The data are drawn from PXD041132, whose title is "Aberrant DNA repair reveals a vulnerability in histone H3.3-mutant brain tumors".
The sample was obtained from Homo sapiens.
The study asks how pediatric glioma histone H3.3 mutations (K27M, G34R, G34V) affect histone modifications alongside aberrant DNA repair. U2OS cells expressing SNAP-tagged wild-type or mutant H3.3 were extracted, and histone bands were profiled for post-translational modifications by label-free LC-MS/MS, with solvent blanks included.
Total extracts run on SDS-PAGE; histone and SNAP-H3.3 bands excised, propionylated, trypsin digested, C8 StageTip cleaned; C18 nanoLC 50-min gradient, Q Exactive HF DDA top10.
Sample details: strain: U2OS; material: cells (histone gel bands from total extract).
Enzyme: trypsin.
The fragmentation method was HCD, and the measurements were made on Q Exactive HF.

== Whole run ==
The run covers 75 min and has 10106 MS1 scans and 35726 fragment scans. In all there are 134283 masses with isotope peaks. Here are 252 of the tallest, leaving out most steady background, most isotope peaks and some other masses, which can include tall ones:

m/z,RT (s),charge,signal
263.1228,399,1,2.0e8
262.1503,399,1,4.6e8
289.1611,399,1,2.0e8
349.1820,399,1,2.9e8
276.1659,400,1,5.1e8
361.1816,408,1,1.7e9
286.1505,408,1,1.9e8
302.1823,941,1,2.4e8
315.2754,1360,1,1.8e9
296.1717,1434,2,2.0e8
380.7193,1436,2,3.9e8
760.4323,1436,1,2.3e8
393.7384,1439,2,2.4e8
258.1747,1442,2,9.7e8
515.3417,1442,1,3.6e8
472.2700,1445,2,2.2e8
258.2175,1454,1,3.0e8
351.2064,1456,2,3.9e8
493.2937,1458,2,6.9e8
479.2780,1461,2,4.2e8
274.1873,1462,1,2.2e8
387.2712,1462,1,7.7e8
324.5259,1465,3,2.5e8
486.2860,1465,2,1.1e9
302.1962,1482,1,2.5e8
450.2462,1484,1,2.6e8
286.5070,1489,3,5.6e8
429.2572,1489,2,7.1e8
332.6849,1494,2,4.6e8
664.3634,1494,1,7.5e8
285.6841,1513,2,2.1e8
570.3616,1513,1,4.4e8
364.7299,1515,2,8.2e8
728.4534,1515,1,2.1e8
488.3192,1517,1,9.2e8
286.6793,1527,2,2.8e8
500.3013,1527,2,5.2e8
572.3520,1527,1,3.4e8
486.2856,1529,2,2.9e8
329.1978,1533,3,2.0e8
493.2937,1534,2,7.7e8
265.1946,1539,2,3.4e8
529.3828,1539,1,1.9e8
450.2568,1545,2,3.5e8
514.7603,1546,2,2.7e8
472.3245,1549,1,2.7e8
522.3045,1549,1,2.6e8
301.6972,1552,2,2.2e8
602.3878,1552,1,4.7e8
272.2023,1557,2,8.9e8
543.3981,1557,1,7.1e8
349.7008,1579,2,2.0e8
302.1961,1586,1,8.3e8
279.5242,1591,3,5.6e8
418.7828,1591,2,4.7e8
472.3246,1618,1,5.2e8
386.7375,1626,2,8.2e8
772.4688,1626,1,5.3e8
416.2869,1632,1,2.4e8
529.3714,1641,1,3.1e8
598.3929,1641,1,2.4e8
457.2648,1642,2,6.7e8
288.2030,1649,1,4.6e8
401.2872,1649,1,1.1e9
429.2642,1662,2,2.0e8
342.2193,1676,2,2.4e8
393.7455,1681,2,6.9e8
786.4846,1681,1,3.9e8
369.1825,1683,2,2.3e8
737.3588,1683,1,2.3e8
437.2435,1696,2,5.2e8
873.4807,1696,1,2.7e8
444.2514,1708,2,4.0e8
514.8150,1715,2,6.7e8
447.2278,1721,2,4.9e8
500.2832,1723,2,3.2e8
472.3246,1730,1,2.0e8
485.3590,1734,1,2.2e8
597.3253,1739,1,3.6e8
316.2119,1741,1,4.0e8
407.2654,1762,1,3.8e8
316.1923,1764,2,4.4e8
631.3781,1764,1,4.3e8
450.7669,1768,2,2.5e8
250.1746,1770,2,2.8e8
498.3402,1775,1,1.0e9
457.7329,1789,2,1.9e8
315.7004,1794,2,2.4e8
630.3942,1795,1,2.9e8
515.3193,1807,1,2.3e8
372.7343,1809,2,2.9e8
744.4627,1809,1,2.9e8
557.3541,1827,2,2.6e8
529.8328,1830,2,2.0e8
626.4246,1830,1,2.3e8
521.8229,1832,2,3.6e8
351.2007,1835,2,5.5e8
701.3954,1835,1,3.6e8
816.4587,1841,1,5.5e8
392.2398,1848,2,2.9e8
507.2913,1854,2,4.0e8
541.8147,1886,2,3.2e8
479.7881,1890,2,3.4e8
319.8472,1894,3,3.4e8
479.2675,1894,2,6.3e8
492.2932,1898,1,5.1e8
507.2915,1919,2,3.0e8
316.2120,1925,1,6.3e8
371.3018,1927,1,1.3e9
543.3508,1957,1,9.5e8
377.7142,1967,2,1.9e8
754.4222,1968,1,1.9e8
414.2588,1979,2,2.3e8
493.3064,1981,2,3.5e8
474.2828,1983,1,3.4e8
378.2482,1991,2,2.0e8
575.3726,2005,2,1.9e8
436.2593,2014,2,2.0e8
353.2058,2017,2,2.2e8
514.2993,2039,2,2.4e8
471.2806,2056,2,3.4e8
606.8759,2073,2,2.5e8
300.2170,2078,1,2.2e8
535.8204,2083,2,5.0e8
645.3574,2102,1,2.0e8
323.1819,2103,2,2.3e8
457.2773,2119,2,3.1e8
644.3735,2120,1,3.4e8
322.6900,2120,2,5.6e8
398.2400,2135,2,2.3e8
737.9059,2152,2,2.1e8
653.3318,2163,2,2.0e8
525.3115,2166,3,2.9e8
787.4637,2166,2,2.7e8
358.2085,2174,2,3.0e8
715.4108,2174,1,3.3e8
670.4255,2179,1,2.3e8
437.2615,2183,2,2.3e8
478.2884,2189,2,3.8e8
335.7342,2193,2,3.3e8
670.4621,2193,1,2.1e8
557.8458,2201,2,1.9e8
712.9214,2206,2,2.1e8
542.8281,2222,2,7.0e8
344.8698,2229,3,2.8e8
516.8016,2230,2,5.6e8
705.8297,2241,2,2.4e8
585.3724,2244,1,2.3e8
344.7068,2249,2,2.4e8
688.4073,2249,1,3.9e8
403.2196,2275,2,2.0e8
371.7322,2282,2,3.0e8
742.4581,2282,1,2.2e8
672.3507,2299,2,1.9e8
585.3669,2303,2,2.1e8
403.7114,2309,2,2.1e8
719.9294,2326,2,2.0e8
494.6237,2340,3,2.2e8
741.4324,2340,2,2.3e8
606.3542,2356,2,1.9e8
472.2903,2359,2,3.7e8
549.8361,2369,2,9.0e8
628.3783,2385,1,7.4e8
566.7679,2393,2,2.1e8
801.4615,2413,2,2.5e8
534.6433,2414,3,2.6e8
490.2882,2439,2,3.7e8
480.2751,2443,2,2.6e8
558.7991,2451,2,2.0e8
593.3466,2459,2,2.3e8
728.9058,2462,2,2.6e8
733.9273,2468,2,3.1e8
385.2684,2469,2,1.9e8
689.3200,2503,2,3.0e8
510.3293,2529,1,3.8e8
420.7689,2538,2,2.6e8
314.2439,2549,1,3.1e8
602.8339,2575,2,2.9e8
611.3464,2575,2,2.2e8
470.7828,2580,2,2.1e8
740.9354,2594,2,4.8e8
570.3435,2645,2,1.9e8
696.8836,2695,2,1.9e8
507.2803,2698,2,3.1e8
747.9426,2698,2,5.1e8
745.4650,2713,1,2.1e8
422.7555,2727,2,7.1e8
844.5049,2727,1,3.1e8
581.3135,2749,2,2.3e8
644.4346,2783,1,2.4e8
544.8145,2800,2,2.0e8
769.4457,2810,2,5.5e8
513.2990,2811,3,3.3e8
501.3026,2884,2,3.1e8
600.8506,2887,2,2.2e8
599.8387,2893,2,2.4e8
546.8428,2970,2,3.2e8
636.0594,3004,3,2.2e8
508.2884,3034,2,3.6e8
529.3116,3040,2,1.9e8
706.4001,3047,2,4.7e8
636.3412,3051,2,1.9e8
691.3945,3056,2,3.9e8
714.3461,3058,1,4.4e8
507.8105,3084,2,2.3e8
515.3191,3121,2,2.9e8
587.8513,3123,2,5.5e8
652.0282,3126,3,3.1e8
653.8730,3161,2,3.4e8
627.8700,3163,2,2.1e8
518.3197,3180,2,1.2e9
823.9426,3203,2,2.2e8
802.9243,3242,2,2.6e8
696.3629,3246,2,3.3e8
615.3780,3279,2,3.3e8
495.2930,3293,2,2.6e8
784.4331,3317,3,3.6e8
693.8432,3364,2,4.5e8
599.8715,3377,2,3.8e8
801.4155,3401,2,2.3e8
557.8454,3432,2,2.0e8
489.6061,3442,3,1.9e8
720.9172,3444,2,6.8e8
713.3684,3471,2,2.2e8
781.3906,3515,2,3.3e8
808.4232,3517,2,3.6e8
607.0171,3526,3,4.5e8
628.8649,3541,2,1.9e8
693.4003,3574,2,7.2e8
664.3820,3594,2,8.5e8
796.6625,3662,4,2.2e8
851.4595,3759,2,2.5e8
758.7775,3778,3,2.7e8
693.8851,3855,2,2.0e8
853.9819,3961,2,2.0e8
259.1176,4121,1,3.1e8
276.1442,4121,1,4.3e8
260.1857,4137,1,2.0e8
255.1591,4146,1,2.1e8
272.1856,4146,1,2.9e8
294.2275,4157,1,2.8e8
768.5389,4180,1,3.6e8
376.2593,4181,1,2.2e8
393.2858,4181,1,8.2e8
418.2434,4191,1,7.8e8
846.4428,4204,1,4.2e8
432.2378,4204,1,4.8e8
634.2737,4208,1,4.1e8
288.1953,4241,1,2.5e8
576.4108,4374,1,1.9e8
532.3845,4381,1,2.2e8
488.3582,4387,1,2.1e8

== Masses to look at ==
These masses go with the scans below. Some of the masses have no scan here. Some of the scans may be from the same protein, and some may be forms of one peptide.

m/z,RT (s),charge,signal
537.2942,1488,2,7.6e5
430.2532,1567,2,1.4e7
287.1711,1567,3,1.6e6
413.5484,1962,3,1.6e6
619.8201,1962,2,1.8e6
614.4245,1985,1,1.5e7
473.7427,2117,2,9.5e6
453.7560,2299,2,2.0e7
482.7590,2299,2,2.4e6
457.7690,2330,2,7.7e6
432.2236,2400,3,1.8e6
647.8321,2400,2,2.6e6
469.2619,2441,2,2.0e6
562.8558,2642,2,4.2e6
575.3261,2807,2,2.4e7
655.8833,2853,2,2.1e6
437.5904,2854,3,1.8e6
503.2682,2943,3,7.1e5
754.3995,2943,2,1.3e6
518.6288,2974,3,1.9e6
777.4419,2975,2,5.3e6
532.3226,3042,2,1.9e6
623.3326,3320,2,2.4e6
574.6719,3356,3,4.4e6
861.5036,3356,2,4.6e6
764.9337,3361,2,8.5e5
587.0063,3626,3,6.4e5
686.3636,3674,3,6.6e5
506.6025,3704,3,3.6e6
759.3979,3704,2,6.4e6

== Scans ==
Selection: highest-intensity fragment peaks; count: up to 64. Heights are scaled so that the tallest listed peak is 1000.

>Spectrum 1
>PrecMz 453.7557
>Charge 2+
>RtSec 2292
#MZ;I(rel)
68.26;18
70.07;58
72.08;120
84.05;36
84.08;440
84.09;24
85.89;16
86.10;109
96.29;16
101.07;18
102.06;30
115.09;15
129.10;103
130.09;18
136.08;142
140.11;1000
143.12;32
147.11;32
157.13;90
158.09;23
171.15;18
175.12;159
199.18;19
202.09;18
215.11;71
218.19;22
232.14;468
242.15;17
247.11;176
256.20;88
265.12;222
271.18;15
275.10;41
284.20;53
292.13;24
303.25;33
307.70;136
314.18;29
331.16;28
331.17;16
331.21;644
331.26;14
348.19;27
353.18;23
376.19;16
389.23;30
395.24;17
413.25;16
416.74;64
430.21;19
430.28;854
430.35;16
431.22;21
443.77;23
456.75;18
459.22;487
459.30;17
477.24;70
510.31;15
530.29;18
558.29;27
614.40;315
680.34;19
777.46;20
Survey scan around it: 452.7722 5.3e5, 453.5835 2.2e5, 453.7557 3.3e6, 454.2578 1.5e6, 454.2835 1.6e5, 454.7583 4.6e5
First choice: EYK(prop)VVGR
Estimated confidence: 90%
Fragment assignments: y4 at 430.28, y3 at 331.21, b3-H2O at 459.22, y2 at 232.14, y5 at 614.40, a2 at 265.12, y1 at 175.12, Y immonium at 136.08, y5²⁺ at 307.70, V immonium at 72.08, internal K(prop)V-CO at 256.20, y2-NH3 at 215.11, b3 at 477.24, internal K(prop)V at 284.20, b2-H2O at 275.10, E-H2O immonium at 84.05, a1 at 102.06, y6²⁺ at 389.23, y3-NH3 at 314.18, internal YK(prop) at 348.19, b4-H2O at 558.29, y1-NH3 at 158.09, y6 at 777.46, y4-NH3 at 413.25

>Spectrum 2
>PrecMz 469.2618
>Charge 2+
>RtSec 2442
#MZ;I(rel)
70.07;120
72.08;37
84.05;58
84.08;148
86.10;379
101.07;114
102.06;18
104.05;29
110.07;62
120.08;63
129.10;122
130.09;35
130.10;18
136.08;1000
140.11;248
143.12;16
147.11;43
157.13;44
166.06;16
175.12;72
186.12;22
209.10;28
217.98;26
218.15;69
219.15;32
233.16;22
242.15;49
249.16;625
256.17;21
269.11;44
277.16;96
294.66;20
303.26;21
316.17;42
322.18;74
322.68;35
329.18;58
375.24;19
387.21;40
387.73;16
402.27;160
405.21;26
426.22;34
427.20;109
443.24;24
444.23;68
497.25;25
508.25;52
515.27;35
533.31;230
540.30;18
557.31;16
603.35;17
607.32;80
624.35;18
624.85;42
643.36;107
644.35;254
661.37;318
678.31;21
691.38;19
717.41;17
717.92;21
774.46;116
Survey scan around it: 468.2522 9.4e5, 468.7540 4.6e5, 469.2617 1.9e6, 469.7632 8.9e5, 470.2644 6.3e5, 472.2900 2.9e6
First choice: YLQMK(prop)AK
Estimated confidence: 90%
Fragment assignments: Y immonium at 136.08, a2 at 249.16, L/I immonium at 86.10, y5 at 661.37, y5-NH3 at 644.35, y4 at 533.31, y3 at 402.27, K-NH3 immonium at 84.08, y1-H2O at 129.10, y6 at 774.46, Q immonium at 101.07, b2 at 277.16, y2 at 218.15, internal QMK(prop) at 444.23, Q-NH3 immonium at 84.05, internal LQ at 242.15, y1 at 147.11, internal MK(prop) at 316.17, b3-H2O at 387.21, y1-NH3 at 130.09, internal QMK(prop)A at 515.27, y5-NH3²⁺ at 322.68, M immonium at 104.05, b3 at 405.21, internal K(prop)A at 256.17, internal LQMK(prop) at 557.31, y6²⁺ at 387.73

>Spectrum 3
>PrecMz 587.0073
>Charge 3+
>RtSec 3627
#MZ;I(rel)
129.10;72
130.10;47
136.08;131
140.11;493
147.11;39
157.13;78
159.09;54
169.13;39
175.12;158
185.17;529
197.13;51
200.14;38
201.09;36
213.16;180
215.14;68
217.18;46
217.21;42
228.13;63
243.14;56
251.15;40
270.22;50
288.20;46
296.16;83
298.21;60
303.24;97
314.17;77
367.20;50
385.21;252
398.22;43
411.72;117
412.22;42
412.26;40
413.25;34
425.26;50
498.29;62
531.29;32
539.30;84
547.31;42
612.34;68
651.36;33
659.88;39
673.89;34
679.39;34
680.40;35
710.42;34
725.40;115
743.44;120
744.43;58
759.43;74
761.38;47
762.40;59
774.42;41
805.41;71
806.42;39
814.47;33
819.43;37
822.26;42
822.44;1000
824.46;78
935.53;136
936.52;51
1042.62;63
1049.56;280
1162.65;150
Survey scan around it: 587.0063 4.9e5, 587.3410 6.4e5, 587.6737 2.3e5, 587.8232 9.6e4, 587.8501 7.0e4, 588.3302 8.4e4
First choice: LVAEK(prop)LNIPWNHIR
Estimated confidence: 90%
Fragment assignments: y6 at 822.44, a2 at 185.17, y8 at 1049.56, internal AEK(prop) at 385.21, b2 at 213.16, y1 at 175.12, y9 at 1162.65, y7 at 935.53, y6²⁺ at 411.72, y4 at 539.30, internal EK(prop)-H2O at 296.16, internal EK(prop) at 314.17, y6-NH3 at 805.41, internal LN at 228.13, internal AEK(prop)L at 498.29, internal K(prop)L at 298.21, W immonium at 159.09, y3 at 425.26, internal K(prop)L-CO at 270.22, internal AEK(prop)-H2O at 367.20, y2 at 288.20, internal HI at 251.15, internal LN-CO at 200.14, internal AE at 201.09, y10²⁺ at 673.89, y13-H2O²⁺ at 814.47

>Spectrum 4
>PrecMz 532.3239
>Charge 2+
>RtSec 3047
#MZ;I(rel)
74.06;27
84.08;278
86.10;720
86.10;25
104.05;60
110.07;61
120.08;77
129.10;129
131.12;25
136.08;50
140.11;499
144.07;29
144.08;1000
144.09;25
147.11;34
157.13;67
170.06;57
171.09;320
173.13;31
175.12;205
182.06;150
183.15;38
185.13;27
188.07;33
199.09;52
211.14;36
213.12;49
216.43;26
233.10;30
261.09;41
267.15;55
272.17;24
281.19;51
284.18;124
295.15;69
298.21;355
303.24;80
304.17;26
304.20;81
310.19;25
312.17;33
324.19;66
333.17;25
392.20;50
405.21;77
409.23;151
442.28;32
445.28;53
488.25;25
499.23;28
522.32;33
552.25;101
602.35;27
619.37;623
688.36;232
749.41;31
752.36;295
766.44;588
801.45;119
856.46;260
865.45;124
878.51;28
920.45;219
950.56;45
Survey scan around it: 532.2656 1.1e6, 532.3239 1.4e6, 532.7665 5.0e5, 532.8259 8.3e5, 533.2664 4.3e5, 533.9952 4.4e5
First choice: IK(prop)FPLPHR
Estimated confidence: 90%
Fragment assignments: L/I immonium at 86.10, y5 at 619.37, y6 at 766.44, b2 at 298.21, y1 at 175.12, y3 at 409.23, F immonium at 120.08, H immonium at 110.07, b3 at 445.28, b2-NH3 at 281.19, y3-NH3 at 392.20, y7 at 950.56, y2 at 312.17, y4 at 522.32, y6-NH3 at 749.41, y5-NH3 at 602.35, y5²⁺ at 310.19

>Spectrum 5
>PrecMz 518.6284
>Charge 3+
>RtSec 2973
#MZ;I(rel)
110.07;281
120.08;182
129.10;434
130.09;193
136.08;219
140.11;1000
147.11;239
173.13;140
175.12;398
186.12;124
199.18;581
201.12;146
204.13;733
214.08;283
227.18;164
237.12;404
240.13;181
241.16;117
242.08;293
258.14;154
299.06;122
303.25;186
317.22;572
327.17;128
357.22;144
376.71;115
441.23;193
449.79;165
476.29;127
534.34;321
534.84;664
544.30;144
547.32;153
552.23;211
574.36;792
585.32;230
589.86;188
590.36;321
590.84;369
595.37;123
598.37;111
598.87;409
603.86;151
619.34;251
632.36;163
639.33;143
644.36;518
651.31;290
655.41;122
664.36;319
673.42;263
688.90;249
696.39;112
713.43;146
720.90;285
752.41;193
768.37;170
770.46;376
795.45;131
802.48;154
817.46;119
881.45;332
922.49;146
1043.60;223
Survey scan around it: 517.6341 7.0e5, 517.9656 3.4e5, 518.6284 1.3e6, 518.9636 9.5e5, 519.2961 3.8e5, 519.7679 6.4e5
First choice: LLM(ox)HGK(prop)EVGSIIGK
Estimated confidence: 85%
Fragment assignments: y6 at 574.36, y2 at 204.13, a2 at 199.18, y3 at 317.22, y1-H2O at 129.10, y11²⁺ at 590.84, b7 at 881.45, y12²⁺ at 664.36, y13²⁺ at 720.90, H immonium at 110.07, y7 at 673.42, y13-CH4SO²⁺ at 688.90, y1 at 147.11, y10 at 1043.60, y1-NH3 at 130.09, b6 at 752.41, b7²⁺ at 441.23, internal GSI-H2O at 240.13, b2 at 227.18, y12-CH4SO²⁺ at 632.36, y8 at 802.48, internal GSI at 258.14, y2-H2O at 186.12, y7-H2O at 655.41, b7-CH4SO at 817.46, b6²⁺ at 376.71

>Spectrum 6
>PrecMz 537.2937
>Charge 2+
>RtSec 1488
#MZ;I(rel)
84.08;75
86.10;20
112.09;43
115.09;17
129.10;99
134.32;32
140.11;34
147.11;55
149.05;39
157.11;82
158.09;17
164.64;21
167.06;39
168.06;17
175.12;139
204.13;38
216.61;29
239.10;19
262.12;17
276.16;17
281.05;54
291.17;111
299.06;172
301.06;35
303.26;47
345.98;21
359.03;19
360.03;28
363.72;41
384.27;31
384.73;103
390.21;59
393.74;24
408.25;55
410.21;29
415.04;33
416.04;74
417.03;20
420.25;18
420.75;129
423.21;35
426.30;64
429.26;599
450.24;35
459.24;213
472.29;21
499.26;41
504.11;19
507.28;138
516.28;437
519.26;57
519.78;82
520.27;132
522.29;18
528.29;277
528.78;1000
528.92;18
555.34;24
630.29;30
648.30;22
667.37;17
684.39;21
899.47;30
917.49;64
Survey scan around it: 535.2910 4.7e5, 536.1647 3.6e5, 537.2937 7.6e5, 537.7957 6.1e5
First choice: RIREESGAR
Estimated confidence: 98%
Fragment assignments: p-NH3²⁺ at 528.78, p-H2O²⁺ at 528.29, y8²⁺ at 459.24, y1 at 175.12, y1-H2O at 157.11, y8 at 917.49, b3 at 426.30, y4 at 390.21, y5 at 519.26, R-NH3 immonium at 112.09, b8²⁺ at 450.24, y6-H2O at 630.29, b8 at 899.47, b4 at 555.34, y6 at 648.30, b5 at 684.39, L/I immonium at 86.10, y1-NH3 at 158.09, b5-NH3 at 667.37

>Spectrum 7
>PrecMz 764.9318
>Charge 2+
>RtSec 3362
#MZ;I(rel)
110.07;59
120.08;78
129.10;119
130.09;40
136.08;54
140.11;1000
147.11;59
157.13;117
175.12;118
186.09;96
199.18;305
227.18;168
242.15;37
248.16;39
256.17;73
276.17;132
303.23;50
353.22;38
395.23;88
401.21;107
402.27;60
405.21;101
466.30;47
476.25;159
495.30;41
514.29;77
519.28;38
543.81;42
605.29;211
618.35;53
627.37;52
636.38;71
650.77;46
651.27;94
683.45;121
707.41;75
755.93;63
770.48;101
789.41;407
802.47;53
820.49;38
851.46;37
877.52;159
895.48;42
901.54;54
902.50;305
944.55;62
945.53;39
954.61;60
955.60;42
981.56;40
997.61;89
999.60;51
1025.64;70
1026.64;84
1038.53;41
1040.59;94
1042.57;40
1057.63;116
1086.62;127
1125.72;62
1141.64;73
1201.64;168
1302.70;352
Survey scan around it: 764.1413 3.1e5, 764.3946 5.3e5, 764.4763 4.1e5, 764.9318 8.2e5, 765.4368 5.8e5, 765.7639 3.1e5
First choice: ILTDK(prop)LK(prop)EAETR
Estimated confidence: 90%
Fragment assignments: y6 at 789.41, y10 at 1302.70, y7 at 902.50, a2 at 199.18, y5 at 605.29, b2 at 227.18, y9 at 1201.64, y4 at 476.25, y2 at 276.17, y8 at 1086.62, y1 at 175.12, internal TDK(prop) at 401.21, y3 at 405.21, internal LTDK(prop) at 514.29, p-H2O²⁺ at 755.93, b10-H2O²⁺ at 618.35, b5 at 627.37, y8²⁺ at 543.81

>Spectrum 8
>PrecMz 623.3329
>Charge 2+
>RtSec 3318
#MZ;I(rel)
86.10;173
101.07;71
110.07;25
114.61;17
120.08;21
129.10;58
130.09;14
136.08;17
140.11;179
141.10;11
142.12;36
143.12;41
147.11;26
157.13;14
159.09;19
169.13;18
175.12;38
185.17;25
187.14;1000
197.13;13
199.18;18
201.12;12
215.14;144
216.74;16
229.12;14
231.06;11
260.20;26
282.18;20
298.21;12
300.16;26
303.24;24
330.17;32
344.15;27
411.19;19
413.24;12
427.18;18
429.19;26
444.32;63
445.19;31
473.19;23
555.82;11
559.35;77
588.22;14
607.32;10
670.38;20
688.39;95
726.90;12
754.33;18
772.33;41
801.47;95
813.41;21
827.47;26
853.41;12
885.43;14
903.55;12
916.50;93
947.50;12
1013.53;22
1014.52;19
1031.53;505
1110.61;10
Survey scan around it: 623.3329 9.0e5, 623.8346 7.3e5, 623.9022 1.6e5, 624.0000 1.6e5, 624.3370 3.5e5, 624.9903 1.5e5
First choice: TIDDLEDK(prop)LK
Estimated confidence: 90%
Fragment assignments: a2 at 187.14, y8 at 1031.53, L/I immonium at 86.10, b2 at 215.14, y5 at 688.39, y6 at 801.47, y7 at 916.50, y4 at 559.35, y3 at 444.32, y1-H2O at 129.10, b3 at 330.17, b4 at 445.19, internal IDD at 344.15, y2 at 260.20, y1 at 147.11, internal DK(prop) at 300.16, internal DDLE at 473.19, y8-H2O at 1013.53, y5-H2O at 670.38, b4-H2O at 427.18, y1-NH3 at 130.09, internal ID at 229.12, b2-H2O at 197.13, internal K(prop)L at 298.21, internal ID-CO at 201.12, internal DK(prop)L at 413.24, internal DD at 231.06

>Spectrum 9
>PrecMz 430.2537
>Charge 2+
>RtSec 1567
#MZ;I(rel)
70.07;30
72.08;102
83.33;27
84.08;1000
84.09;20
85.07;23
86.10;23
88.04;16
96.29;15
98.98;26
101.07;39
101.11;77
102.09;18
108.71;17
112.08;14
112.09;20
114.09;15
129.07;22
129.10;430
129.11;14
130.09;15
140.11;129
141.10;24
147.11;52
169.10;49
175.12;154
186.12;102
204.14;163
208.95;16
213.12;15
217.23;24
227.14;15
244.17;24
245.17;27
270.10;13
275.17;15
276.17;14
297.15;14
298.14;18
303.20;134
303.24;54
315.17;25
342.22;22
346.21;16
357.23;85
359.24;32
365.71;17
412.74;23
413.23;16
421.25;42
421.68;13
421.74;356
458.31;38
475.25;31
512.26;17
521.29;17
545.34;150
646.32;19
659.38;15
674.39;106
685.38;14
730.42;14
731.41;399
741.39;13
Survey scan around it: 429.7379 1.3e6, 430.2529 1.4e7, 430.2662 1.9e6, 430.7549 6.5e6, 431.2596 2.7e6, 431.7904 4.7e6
First choice: KGESVK(prop)R
Estimated confidence: 90%
Fragment assignments: K-NH3 immonium at 84.08, y6 at 731.41, p-NH3²⁺ at 421.74, y1 at 175.12, y4 at 545.34, y5 at 674.39, b2 at 186.12, V immonium at 72.08, a1 at 101.11, b2-NH3 at 169.10, p-H2O²⁺ at 421.25, y3 at 458.31, y2 at 359.24, b3 at 315.17, y2-NH3 at 342.22, R-NH3 immonium at 112.09, b3-NH3 at 298.14, R immonium at 129.11, b3-H2O at 297.15, b6 at 685.38

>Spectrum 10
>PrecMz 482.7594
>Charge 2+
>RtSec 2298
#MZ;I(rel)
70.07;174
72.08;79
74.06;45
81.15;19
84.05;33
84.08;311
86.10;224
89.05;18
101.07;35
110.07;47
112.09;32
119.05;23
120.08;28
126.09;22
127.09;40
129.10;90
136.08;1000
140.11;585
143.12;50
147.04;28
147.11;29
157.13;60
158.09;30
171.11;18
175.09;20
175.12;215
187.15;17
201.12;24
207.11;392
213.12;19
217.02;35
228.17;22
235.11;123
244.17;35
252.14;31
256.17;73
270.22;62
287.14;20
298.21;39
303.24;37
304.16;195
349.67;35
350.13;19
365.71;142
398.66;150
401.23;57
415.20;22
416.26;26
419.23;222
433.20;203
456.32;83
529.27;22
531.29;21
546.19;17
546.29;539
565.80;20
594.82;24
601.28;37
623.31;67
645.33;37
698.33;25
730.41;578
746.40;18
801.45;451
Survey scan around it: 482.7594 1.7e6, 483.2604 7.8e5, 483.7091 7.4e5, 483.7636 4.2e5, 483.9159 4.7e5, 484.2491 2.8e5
First choice: YAK(prop)LEER
Estimated confidence: 90%
Fragment assignments: Y immonium at 136.08, y5 at 730.41, y4 at 546.29, y6 at 801.45, a2 at 207.11, L/I immonium at 86.10, b3 at 419.23, y1 at 175.12, y3 at 433.20, y2 at 304.16, y5²⁺ at 365.71, b2 at 235.11, internal AK(prop) at 256.17, internal K(prop)L-CO at 270.22, y6²⁺ at 401.23, internal K(prop)L at 298.21, E-H2O immonium at 84.05, R-NH3 immonium at 112.09, y1-NH3 at 158.09, y4-NH3 at 529.27, y3-H2O at 415.20, internal AK(prop)-CO at 228.17, y2-NH3 at 287.14

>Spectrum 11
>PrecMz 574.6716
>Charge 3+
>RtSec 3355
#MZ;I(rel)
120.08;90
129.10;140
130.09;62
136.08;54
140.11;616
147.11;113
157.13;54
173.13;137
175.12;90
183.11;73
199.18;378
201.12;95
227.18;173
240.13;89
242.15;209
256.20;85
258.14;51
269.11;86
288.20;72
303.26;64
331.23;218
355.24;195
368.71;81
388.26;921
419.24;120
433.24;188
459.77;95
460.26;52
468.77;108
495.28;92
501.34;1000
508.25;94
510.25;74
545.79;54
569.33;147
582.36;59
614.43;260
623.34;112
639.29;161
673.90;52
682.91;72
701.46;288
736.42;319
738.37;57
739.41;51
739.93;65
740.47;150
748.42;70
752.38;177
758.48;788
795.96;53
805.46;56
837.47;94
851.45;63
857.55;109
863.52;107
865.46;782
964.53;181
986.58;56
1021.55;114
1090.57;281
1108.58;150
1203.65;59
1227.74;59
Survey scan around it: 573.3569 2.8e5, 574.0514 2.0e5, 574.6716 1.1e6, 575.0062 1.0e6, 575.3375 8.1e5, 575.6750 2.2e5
Relative to scan 5, this peptide measures about 168.13 Da heavier. The peaks in common include scan 5's b2 and y1. Moved by the same mass, divided by the ion's charge: that scan's y12²⁺ to 748.42 (y13²⁺ here).
First choice: LLMHGK(prop)EVGSIIGK(prop)K
Estimated confidence: 90%
Fragment assignments: y4 at 501.34, y3 at 388.26, y7 at 758.48, b7 at 865.46, a2 at 199.18, b6 at 736.42, y6 at 701.46, b10-H2O at 1090.57, y5 at 614.43, y2 at 331.23, internal GK(prop) at 242.15, internal IGK(prop) at 355.24, b7²⁺ at 433.24, b8 at 964.53, b2 at 227.18, y7-H2O at 740.47, b10 at 1108.58, y1-H2O at 129.10, internal SI-CO at 173.13, b9 at 1021.55, y1 at 147.11, y8 at 857.55, internal SI at 201.12, a7 at 837.47, internal HGK(prop)E at 508.25, b4 at 495.28, internal GSI-H2O at 240.13, internal MH at 269.11, b6²⁺ at 368.71, internal MHGK(prop) at 510.25, internal SI-H2O at 183.11, y12²⁺ at 682.91, y13²⁺ at 748.42, y1-NH3 at 130.09, y11 at 1227.74, y9 at 986.58, b10-H2O²⁺ at 545.79, y14-H2O²⁺ at 795.96, y12-H2O²⁺ at 673.90, internal GSI at 258.14

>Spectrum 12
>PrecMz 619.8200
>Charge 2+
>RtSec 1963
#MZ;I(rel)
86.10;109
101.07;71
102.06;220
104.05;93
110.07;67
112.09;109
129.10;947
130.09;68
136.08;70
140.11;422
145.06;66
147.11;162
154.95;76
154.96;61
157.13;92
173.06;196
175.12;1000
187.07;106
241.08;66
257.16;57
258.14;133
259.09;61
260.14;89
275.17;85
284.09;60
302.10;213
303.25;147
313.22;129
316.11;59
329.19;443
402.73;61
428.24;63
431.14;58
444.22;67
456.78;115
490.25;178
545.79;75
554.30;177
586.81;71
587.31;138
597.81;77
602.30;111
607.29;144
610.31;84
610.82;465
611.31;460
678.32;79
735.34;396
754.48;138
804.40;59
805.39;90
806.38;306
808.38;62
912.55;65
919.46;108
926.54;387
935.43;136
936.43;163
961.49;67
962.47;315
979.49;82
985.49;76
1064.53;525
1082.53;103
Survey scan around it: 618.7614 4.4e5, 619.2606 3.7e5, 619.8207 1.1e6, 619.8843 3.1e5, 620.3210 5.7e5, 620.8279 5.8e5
First choice: MKGTFVERDR
Estimated confidence: 90%
Fragment assignments: y1 at 175.12, b9 at 1064.53, p-H2O²⁺ at 610.82, p-NH3²⁺ at 611.31, y8-NH3 at 962.47, E immonium at 102.06, y8²⁺ at 490.25, y9²⁺ at 554.30, R-NH3 immonium at 112.09, M immonium at 104.05, b2 at 260.14, y8 at 979.49, y9-NH3²⁺ at 545.79, y8-H2O at 961.49, y3-H2O at 428.24, y6-NH3 at 804.40
Looks chimeric with: DGEEAGAYDGPR (2+), giving b2 at 173.06, b3 at 302.10, y3 at 329.19, b4 at 431.14, y4 at 444.22, y6 at 678.32, y7 at 735.34, y8 at 806.38, y9 at 935.43

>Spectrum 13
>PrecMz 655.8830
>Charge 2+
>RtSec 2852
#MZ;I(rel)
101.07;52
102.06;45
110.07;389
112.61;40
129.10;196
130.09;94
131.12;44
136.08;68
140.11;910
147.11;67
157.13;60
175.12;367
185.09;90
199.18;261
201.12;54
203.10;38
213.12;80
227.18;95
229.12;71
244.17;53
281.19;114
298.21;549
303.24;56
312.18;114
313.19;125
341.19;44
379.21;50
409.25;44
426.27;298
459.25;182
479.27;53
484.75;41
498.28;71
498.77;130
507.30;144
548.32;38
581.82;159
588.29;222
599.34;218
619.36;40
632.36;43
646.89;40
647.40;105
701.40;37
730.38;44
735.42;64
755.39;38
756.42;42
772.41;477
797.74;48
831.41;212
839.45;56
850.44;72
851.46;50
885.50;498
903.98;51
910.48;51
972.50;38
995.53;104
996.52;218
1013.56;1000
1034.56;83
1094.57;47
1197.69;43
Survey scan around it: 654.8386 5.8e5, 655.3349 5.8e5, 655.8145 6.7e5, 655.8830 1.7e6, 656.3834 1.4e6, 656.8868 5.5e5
First choice: LK(prop)QIK(prop)EFHR
Estimated confidence: 90%
Fragment assignments: y7 at 1013.56, b2 at 298.21, y6 at 885.50, y5 at 772.41, H immonium at 110.07, y1 at 175.12, b3 at 426.27, y4 at 588.29, y8²⁺ at 599.34, y7-NH3 at 996.52, y3 at 459.25, y7-NH3²⁺ at 498.77, internal K(prop)Q at 313.19, b2-NH3 at 281.19, y2 at 312.18, y7-H2O at 995.53, y7-H2O²⁺ at 498.28, Q immonium at 101.07, E immonium at 102.06, b3-NH3 at 409.25, y5-NH3 at 755.39

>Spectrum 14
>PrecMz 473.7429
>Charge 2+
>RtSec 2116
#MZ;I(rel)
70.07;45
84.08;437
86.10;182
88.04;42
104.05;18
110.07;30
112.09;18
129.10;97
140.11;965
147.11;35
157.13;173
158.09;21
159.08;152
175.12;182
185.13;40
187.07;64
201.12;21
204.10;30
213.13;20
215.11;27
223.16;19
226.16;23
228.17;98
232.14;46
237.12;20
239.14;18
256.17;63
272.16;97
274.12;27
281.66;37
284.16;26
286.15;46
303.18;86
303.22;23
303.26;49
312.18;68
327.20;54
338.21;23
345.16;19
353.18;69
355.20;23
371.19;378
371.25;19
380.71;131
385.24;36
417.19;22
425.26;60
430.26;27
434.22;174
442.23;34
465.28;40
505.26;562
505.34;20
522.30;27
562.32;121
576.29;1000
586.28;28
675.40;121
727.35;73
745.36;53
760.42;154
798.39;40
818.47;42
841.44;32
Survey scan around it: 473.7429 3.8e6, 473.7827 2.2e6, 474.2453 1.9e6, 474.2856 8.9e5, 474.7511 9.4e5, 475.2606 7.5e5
First choice: DAK(prop)AAMAGR
Estimated confidence: 90%
Fragment assignments: y6 at 576.29, y5 at 505.26, b3 at 371.19, y1 at 175.12, y4 at 434.22, y7 at 760.42, a2 at 159.08, y7²⁺ at 380.71, internal AK(prop)-CO at 228.17, y3 at 303.18, b3-H2O at 353.18, b2 at 187.07, internal AK(prop) at 256.17, internal AK(prop)A at 327.20, y3-NH3 at 286.15, y2 at 232.14, a1 at 88.04, b4 at 442.23, y2-NH3 at 215.11, internal AAM at 274.12, y4-NH3 at 417.19, y1-NH3 at 158.09, internal AAMA at 345.16, M immonium at 104.05, R-NH3 immonium at 112.09

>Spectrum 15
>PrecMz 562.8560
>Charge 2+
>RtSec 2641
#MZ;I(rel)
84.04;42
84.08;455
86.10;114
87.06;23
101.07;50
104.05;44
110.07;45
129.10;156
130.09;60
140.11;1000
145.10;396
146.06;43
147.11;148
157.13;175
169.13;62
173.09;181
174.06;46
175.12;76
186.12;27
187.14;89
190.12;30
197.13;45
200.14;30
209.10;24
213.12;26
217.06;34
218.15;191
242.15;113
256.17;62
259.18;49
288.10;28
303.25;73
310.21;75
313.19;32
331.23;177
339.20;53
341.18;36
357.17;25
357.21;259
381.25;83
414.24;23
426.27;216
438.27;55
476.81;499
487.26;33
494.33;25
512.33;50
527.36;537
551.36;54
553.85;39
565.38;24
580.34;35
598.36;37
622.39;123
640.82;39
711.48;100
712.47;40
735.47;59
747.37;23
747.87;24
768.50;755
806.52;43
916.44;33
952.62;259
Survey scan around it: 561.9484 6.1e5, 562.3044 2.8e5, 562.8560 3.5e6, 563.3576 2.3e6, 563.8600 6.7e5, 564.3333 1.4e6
First choice: TAK(prop)GK(prop)PVLAK
Estimated confidence: 90%
Fragment assignments: y7 at 768.50, y5 at 527.36, y8²⁺ at 476.81, K-NH3 immonium at 84.08, a2 at 145.10, b3 at 357.21, y8 at 952.62, internal K(prop)GK(prop) at 426.27, y2 at 218.15, b2 at 173.09, y3 at 331.23, y1-H2O at 129.10, y1 at 147.11, L/I immonium at 86.10, internal K(prop)G at 242.15, y6 at 711.48, internal K(prop)PV at 381.25, internal PVL at 310.21, internal AK(prop) at 256.17, internal PV-CO at 169.13, y1-NH3 at 130.09, internal GK(prop)PV at 438.27, b3-H2O at 339.20, y9²⁺ at 512.33, internal PV at 197.13, p-H2O²⁺ at 553.85, b5 at 598.36, b5-H2O at 580.34, internal AK(prop)G at 313.19, y2-H2O at 200.14, internal K(prop)PVL at 494.33, b4 at 414.24

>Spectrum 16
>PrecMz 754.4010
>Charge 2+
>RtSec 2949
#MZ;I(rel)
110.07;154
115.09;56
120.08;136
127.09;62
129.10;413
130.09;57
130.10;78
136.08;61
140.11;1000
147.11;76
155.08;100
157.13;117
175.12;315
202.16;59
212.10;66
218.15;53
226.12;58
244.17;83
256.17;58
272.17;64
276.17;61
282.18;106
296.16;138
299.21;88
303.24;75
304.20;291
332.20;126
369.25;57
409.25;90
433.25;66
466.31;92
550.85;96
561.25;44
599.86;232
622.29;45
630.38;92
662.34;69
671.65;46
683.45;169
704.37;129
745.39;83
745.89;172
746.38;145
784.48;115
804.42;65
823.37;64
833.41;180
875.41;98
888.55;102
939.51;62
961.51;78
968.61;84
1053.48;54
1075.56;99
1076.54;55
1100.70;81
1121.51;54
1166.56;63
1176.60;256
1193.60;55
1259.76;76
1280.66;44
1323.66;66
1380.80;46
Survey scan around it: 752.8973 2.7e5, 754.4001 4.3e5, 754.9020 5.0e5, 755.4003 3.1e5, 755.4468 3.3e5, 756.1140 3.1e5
First choice: K(prop)FTNKEWETIR
Estimated confidence: 90%
Fragment assignments: y1 at 175.12, a2 at 304.20, y9 at 1176.60, y6 at 833.41, p-NH3²⁺ at 745.89, F immonium at 120.08, y5 at 704.37, b2 at 332.20, a1 at 157.13, y8 at 1075.56, p-H2O²⁺ at 745.39, y7 at 961.51, y10²⁺ at 662.34, b3 at 433.25, y10 at 1323.66

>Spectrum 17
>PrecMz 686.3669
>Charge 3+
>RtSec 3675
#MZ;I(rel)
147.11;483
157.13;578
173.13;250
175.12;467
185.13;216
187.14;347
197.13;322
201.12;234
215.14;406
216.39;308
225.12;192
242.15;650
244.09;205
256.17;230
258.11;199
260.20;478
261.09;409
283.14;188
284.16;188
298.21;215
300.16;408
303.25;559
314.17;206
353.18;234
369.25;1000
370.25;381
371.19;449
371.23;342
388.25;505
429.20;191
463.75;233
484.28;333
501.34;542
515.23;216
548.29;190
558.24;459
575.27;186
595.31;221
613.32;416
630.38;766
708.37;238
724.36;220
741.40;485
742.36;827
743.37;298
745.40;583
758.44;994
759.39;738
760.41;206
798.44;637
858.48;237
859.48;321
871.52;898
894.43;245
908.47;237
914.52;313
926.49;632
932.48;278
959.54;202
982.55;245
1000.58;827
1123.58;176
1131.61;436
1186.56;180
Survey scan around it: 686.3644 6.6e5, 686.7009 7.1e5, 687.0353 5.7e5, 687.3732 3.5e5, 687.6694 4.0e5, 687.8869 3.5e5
First choice: ALK(prop)DEEK(prop)MELQEIQLK
Estimated confidence: 75%
Fragment assignments: b3 at 369.25, y6 at 758.44, y7 at 871.52, b6 at 742.36, y8 at 1000.58, y5 at 630.38, internal LQ at 242.15, b7 at 926.49, a2 at 157.13, y4 at 501.34, y3 at 388.25, y6-NH3 at 741.40, y1 at 147.11, y2 at 260.20, internal K(prop)DEE at 558.24, internal ELQ at 371.19, y9 at 1131.61, b5 at 613.32, internal ME at 261.09, internal K(prop)D at 300.16, y3-H2O at 370.25, y3-NH3 at 371.23, b4 at 484.28, y8-H2O at 982.55, b7-H2O at 908.47, internal ELQ-H2O at 353.18, b7²⁺ at 463.75, b5-H2O at 595.31, b6-H2O at 724.36, b2 at 185.13, internal LK(prop) at 298.21, internal EK(prop) at 314.17, internal QE at 258.11, internal K(prop)DE at 429.20, b9 at 1186.56

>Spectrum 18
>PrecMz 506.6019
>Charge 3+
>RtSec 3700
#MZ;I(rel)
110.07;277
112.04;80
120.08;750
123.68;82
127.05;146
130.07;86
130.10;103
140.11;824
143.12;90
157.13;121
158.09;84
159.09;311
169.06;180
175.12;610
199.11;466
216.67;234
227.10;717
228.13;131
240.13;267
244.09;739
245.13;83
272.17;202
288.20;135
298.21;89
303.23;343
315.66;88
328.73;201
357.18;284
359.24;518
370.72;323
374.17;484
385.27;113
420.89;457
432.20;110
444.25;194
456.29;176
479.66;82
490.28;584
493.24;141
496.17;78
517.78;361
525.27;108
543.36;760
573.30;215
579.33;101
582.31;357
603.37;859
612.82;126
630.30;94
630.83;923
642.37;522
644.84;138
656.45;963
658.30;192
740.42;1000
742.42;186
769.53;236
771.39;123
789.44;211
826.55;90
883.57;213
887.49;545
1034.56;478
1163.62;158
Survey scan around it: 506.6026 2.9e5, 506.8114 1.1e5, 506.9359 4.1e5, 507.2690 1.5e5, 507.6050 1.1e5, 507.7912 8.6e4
First choice: GSIPEFFHIMK(prop)R
Estimated confidence: 90%
Fragment assignments: y5 at 740.42, y9²⁺ at 630.83, y4 at 603.37, F immonium at 120.08, internal PE at 227.10, y1 at 175.12, y3 at 490.28, y6 at 887.49, y2 at 359.24, internal PEF at 374.17, y7 at 1034.56, internal PE-CO at 199.11, y9³⁺ at 420.89, y7²⁺ at 517.78, y8²⁺ at 582.31, y5²⁺ at 370.72, H immonium at 110.07, b3-H2O at 240.13, y8-H2O²⁺ at 573.30, y6²⁺ at 444.25, b2-H2O at 127.05, internal PEFFHI at 771.39, internal FFH at 432.20, y1-NH3 at 158.09, internal IM at 245.13

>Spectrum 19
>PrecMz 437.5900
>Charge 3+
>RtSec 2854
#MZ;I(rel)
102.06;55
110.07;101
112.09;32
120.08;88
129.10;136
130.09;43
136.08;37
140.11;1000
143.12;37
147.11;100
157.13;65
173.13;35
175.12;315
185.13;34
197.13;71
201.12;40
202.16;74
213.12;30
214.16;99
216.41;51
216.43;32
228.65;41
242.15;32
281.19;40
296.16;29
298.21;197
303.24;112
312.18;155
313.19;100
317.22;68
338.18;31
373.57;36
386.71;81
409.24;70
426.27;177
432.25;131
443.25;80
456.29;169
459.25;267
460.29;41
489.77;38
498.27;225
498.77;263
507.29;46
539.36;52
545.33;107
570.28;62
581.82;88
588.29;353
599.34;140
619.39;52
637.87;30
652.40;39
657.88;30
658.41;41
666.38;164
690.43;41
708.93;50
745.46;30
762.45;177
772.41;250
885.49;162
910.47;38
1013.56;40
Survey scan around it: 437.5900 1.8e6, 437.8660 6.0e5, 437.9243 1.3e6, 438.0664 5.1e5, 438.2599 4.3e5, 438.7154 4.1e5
Same neutral mass as scan 13, at another charge and at about the same time. Recurring here: scan 13's y1, y2, y3, y4, y5, y6, y7 and y8²⁺.
First choice: LK(prop)QIK(prop)EFHR
Estimated confidence: 90%
Fragment assignments: y4 at 588.29, y1 at 175.12, y3 at 459.25, y7-NH3²⁺ at 498.77, y5 at 772.41, y7-H2O²⁺ at 498.27, b2 at 298.21, b3 at 426.27, y6 at 885.49, y2 at 312.18, y8²⁺ at 599.34, H immonium at 110.07, internal K(prop)Q at 313.19, internal QI-CO at 214.16, F immonium at 120.08, y5²⁺ at 386.71, y6²⁺ at 443.25, b3-NH3 at 409.24, y4-H2O at 570.28, E immonium at 102.06, b4 at 539.36, y7²⁺ at 507.29, y7 at 1013.56, b2-NH3 at 281.19, internal QI at 242.15, R-NH3 immonium at 112.09

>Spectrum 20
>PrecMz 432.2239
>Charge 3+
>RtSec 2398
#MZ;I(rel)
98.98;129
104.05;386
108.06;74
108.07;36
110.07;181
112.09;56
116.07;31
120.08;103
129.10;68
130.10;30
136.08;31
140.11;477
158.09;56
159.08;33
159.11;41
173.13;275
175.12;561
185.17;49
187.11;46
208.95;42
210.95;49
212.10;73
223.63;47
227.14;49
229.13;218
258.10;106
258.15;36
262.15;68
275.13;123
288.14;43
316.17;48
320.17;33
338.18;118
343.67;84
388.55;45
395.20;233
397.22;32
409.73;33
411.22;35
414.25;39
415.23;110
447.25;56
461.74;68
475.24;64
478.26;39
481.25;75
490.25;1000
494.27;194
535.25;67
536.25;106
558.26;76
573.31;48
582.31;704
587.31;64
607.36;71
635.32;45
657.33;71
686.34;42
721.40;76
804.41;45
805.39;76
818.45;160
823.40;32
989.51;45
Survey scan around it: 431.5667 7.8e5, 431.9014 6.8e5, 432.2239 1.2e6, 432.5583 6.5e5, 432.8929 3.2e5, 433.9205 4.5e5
Relative to scan 12, the neutral mass is about 56.02 Da heavier. The peaks in common include scan 12's y1 and y8²⁺. Shifted by that mass, divided by the ion's charge: that scan's b2 to 316.17, y9²⁺ to 582.31.
First choice: MK(prop)GTFVERDR
Estimated confidence: 90%
Fragment assignments: y8²⁺ at 490.25, y9²⁺ at 582.31, y1 at 175.12, M immonium at 104.05, F immonium at 120.08, y4-NH3 at 558.26, y8-H2O²⁺ at 481.25, y5-NH3 at 657.33, y7²⁺ at 461.74, y1-NH3 at 158.09, R-NH3 immonium at 112.09, y9-H2O²⁺ at 573.31, b2 at 316.17, y3²⁺ at 223.63, y9³⁺ at 388.55, y6-NH3 at 804.41, y6²⁺ at 411.22, internal GT at 159.08

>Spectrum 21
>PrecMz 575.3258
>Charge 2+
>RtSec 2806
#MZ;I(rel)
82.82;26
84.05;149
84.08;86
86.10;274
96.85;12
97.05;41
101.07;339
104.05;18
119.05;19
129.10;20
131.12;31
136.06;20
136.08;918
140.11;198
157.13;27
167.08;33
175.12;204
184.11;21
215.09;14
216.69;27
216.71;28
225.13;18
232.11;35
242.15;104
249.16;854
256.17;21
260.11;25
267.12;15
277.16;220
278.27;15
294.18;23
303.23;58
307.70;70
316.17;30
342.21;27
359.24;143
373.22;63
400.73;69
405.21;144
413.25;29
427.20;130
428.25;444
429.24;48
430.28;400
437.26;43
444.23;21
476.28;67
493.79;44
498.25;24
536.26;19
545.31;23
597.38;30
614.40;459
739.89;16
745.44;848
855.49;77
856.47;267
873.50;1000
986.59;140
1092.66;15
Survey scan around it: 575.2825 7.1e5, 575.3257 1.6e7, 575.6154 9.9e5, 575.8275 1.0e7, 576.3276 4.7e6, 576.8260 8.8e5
Relative to scan 2, the neutral mass is about 212.13 Da heavier. Recurring here: scan 2's b2 and b3. Shifted by that mass: that scan's y1 to 359.24 (y2 here), y2 to 430.28 (y3 here), y3 to 614.40 (y4 here), y4 to 745.44 (y5 here), y5 to 873.50 (y6 here).
First choice: YLQMK(prop)AK(prop)R
Estimated confidence: 90%
Fragment assignments: y6 at 873.50, Y immonium at 136.08, a2 at 249.16, y5 at 745.44, y4 at 614.40, y3 at 430.28, Q immonium at 101.07, L/I immonium at 86.10, y6-NH3 at 856.47, b2 at 277.16, y1 at 175.12, Q-NH3 immonium at 84.05, b3 at 405.21, y2 at 359.24, y7 at 986.59, internal LQ at 242.15, y4²⁺ at 307.70, y5²⁺ at 373.22, y7²⁺ at 493.79, y6²⁺ at 437.26, internal QM-CO at 232.11, internal MK(prop) at 316.17, y4-NH3 at 597.38, y3-NH3 at 413.25, y2-NH3 at 342.21, internal QM at 260.11, internal K(prop)A at 256.17, internal QMK(prop) at 444.23, b4 at 536.26, M immonium at 104.05

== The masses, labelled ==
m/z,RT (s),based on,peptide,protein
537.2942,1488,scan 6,RIREESGAR,PCBP1
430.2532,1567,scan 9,KGESVK(prop)R,PCBP1
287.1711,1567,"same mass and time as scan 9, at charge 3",KGESVK(prop)R,PCBP1
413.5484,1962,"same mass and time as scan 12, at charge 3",MKGTFVERDR,SNRPA
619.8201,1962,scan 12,MKGTFVERDR,SNRPA
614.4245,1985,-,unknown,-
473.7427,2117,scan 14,DAK(prop)AAMAGR,AASDHPPT
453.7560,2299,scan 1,EYK(prop)VVGR,RPL18A
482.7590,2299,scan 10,YAK(prop)LEER,ZRANB2
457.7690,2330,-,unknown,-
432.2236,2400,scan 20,MK(prop)GTFVERDR,SNRPA
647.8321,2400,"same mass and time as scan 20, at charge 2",MK(prop)GTFVERDR,SNRPA
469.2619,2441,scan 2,YLQMK(prop)AK,ACOT7
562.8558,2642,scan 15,TAK(prop)GK(prop)PVLAK,AASDHPPT
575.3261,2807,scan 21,YLQMK(prop)AK(prop)R,ACOT7
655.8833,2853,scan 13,LK(prop)QIK(prop)EFHR,SF3A3
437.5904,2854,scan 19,LK(prop)QIK(prop)EFHR,SF3A3
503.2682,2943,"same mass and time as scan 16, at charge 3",K(prop)FTNKEWETIR,AASDHPPT
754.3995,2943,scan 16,K(prop)FTNKEWETIR,AASDHPPT
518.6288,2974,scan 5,LLM(ox)HGK(prop)EVGSIIGK,PCBP1 (or a close relative)
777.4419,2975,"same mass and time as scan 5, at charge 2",LLM(ox)HGK(prop)EVGSIIGK,PCBP1 (or a close relative)
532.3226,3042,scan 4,IK(prop)FPLPHR,RPL18A
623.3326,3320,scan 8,TIDDLEDK(prop)LK,TPM3
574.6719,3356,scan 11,LLMHGK(prop)EVGSIIGK(prop)K,PCBP1 (or a close relative)
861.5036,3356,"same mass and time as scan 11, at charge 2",LLMHGK(prop)EVGSIIGK(prop)K,PCBP1 (or a close relative)
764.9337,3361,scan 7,ILTDK(prop)LK(prop)EAETR,TPM3 (or a close relative)
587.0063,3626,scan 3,LVAEK(prop)LNIPWNHIR,AASDHPPT
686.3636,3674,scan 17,ALK(prop)DEEK(prop)MELQEIQLK (uncertain),"TPM3 (or a close relative), if the peptide is right"
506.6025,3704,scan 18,GSIPEFFHIMK(prop)R,AASDHPPT
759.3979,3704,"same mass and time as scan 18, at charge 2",GSIPEFFHIMK(prop)R,AASDHPPT

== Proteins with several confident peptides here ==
- Scans 1 and 4: 2 peptides of Large ribosomal subunit protein eL20 (RPL18A, Q02543). These scans cover residues 9-15 and 150-157 of its 176 residues.
- Scans 2 and 21: 2 peptides of Cytosolic acyl coenzyme A thioester hydrolase (ACOT7, O00154). These scans cover residues 365-372 of its 380 residues.
- Scans 3, 14, 15, 16 and 18: 5 peptides of L-aminoadipate-semialdehyde dehydrogenase-phosphopantetheinyl transferase (AASDHPPT, Q9NRN7). These scans cover residues 56-64, 70-83, 87-96 and 139-161 of its 309 residues.
- Scans 5, 6, 9 and 11: 4 peptides of Poly(rC)-binding protein 1 (PCBP1, Q15365). These scans cover residues 18-46 of its 356 residues. 2 of the peptides could also come from a close relative.
- Scans 7 and 8: 2 peptides of Isoform 2 of Tropomyosin alpha-3 chain (TPM3, P06753-2). These scans cover residues 191-202 and 216-225 of its 248 residues. 1 of the peptides could also come from a close relative. Scan 17 may belong here too.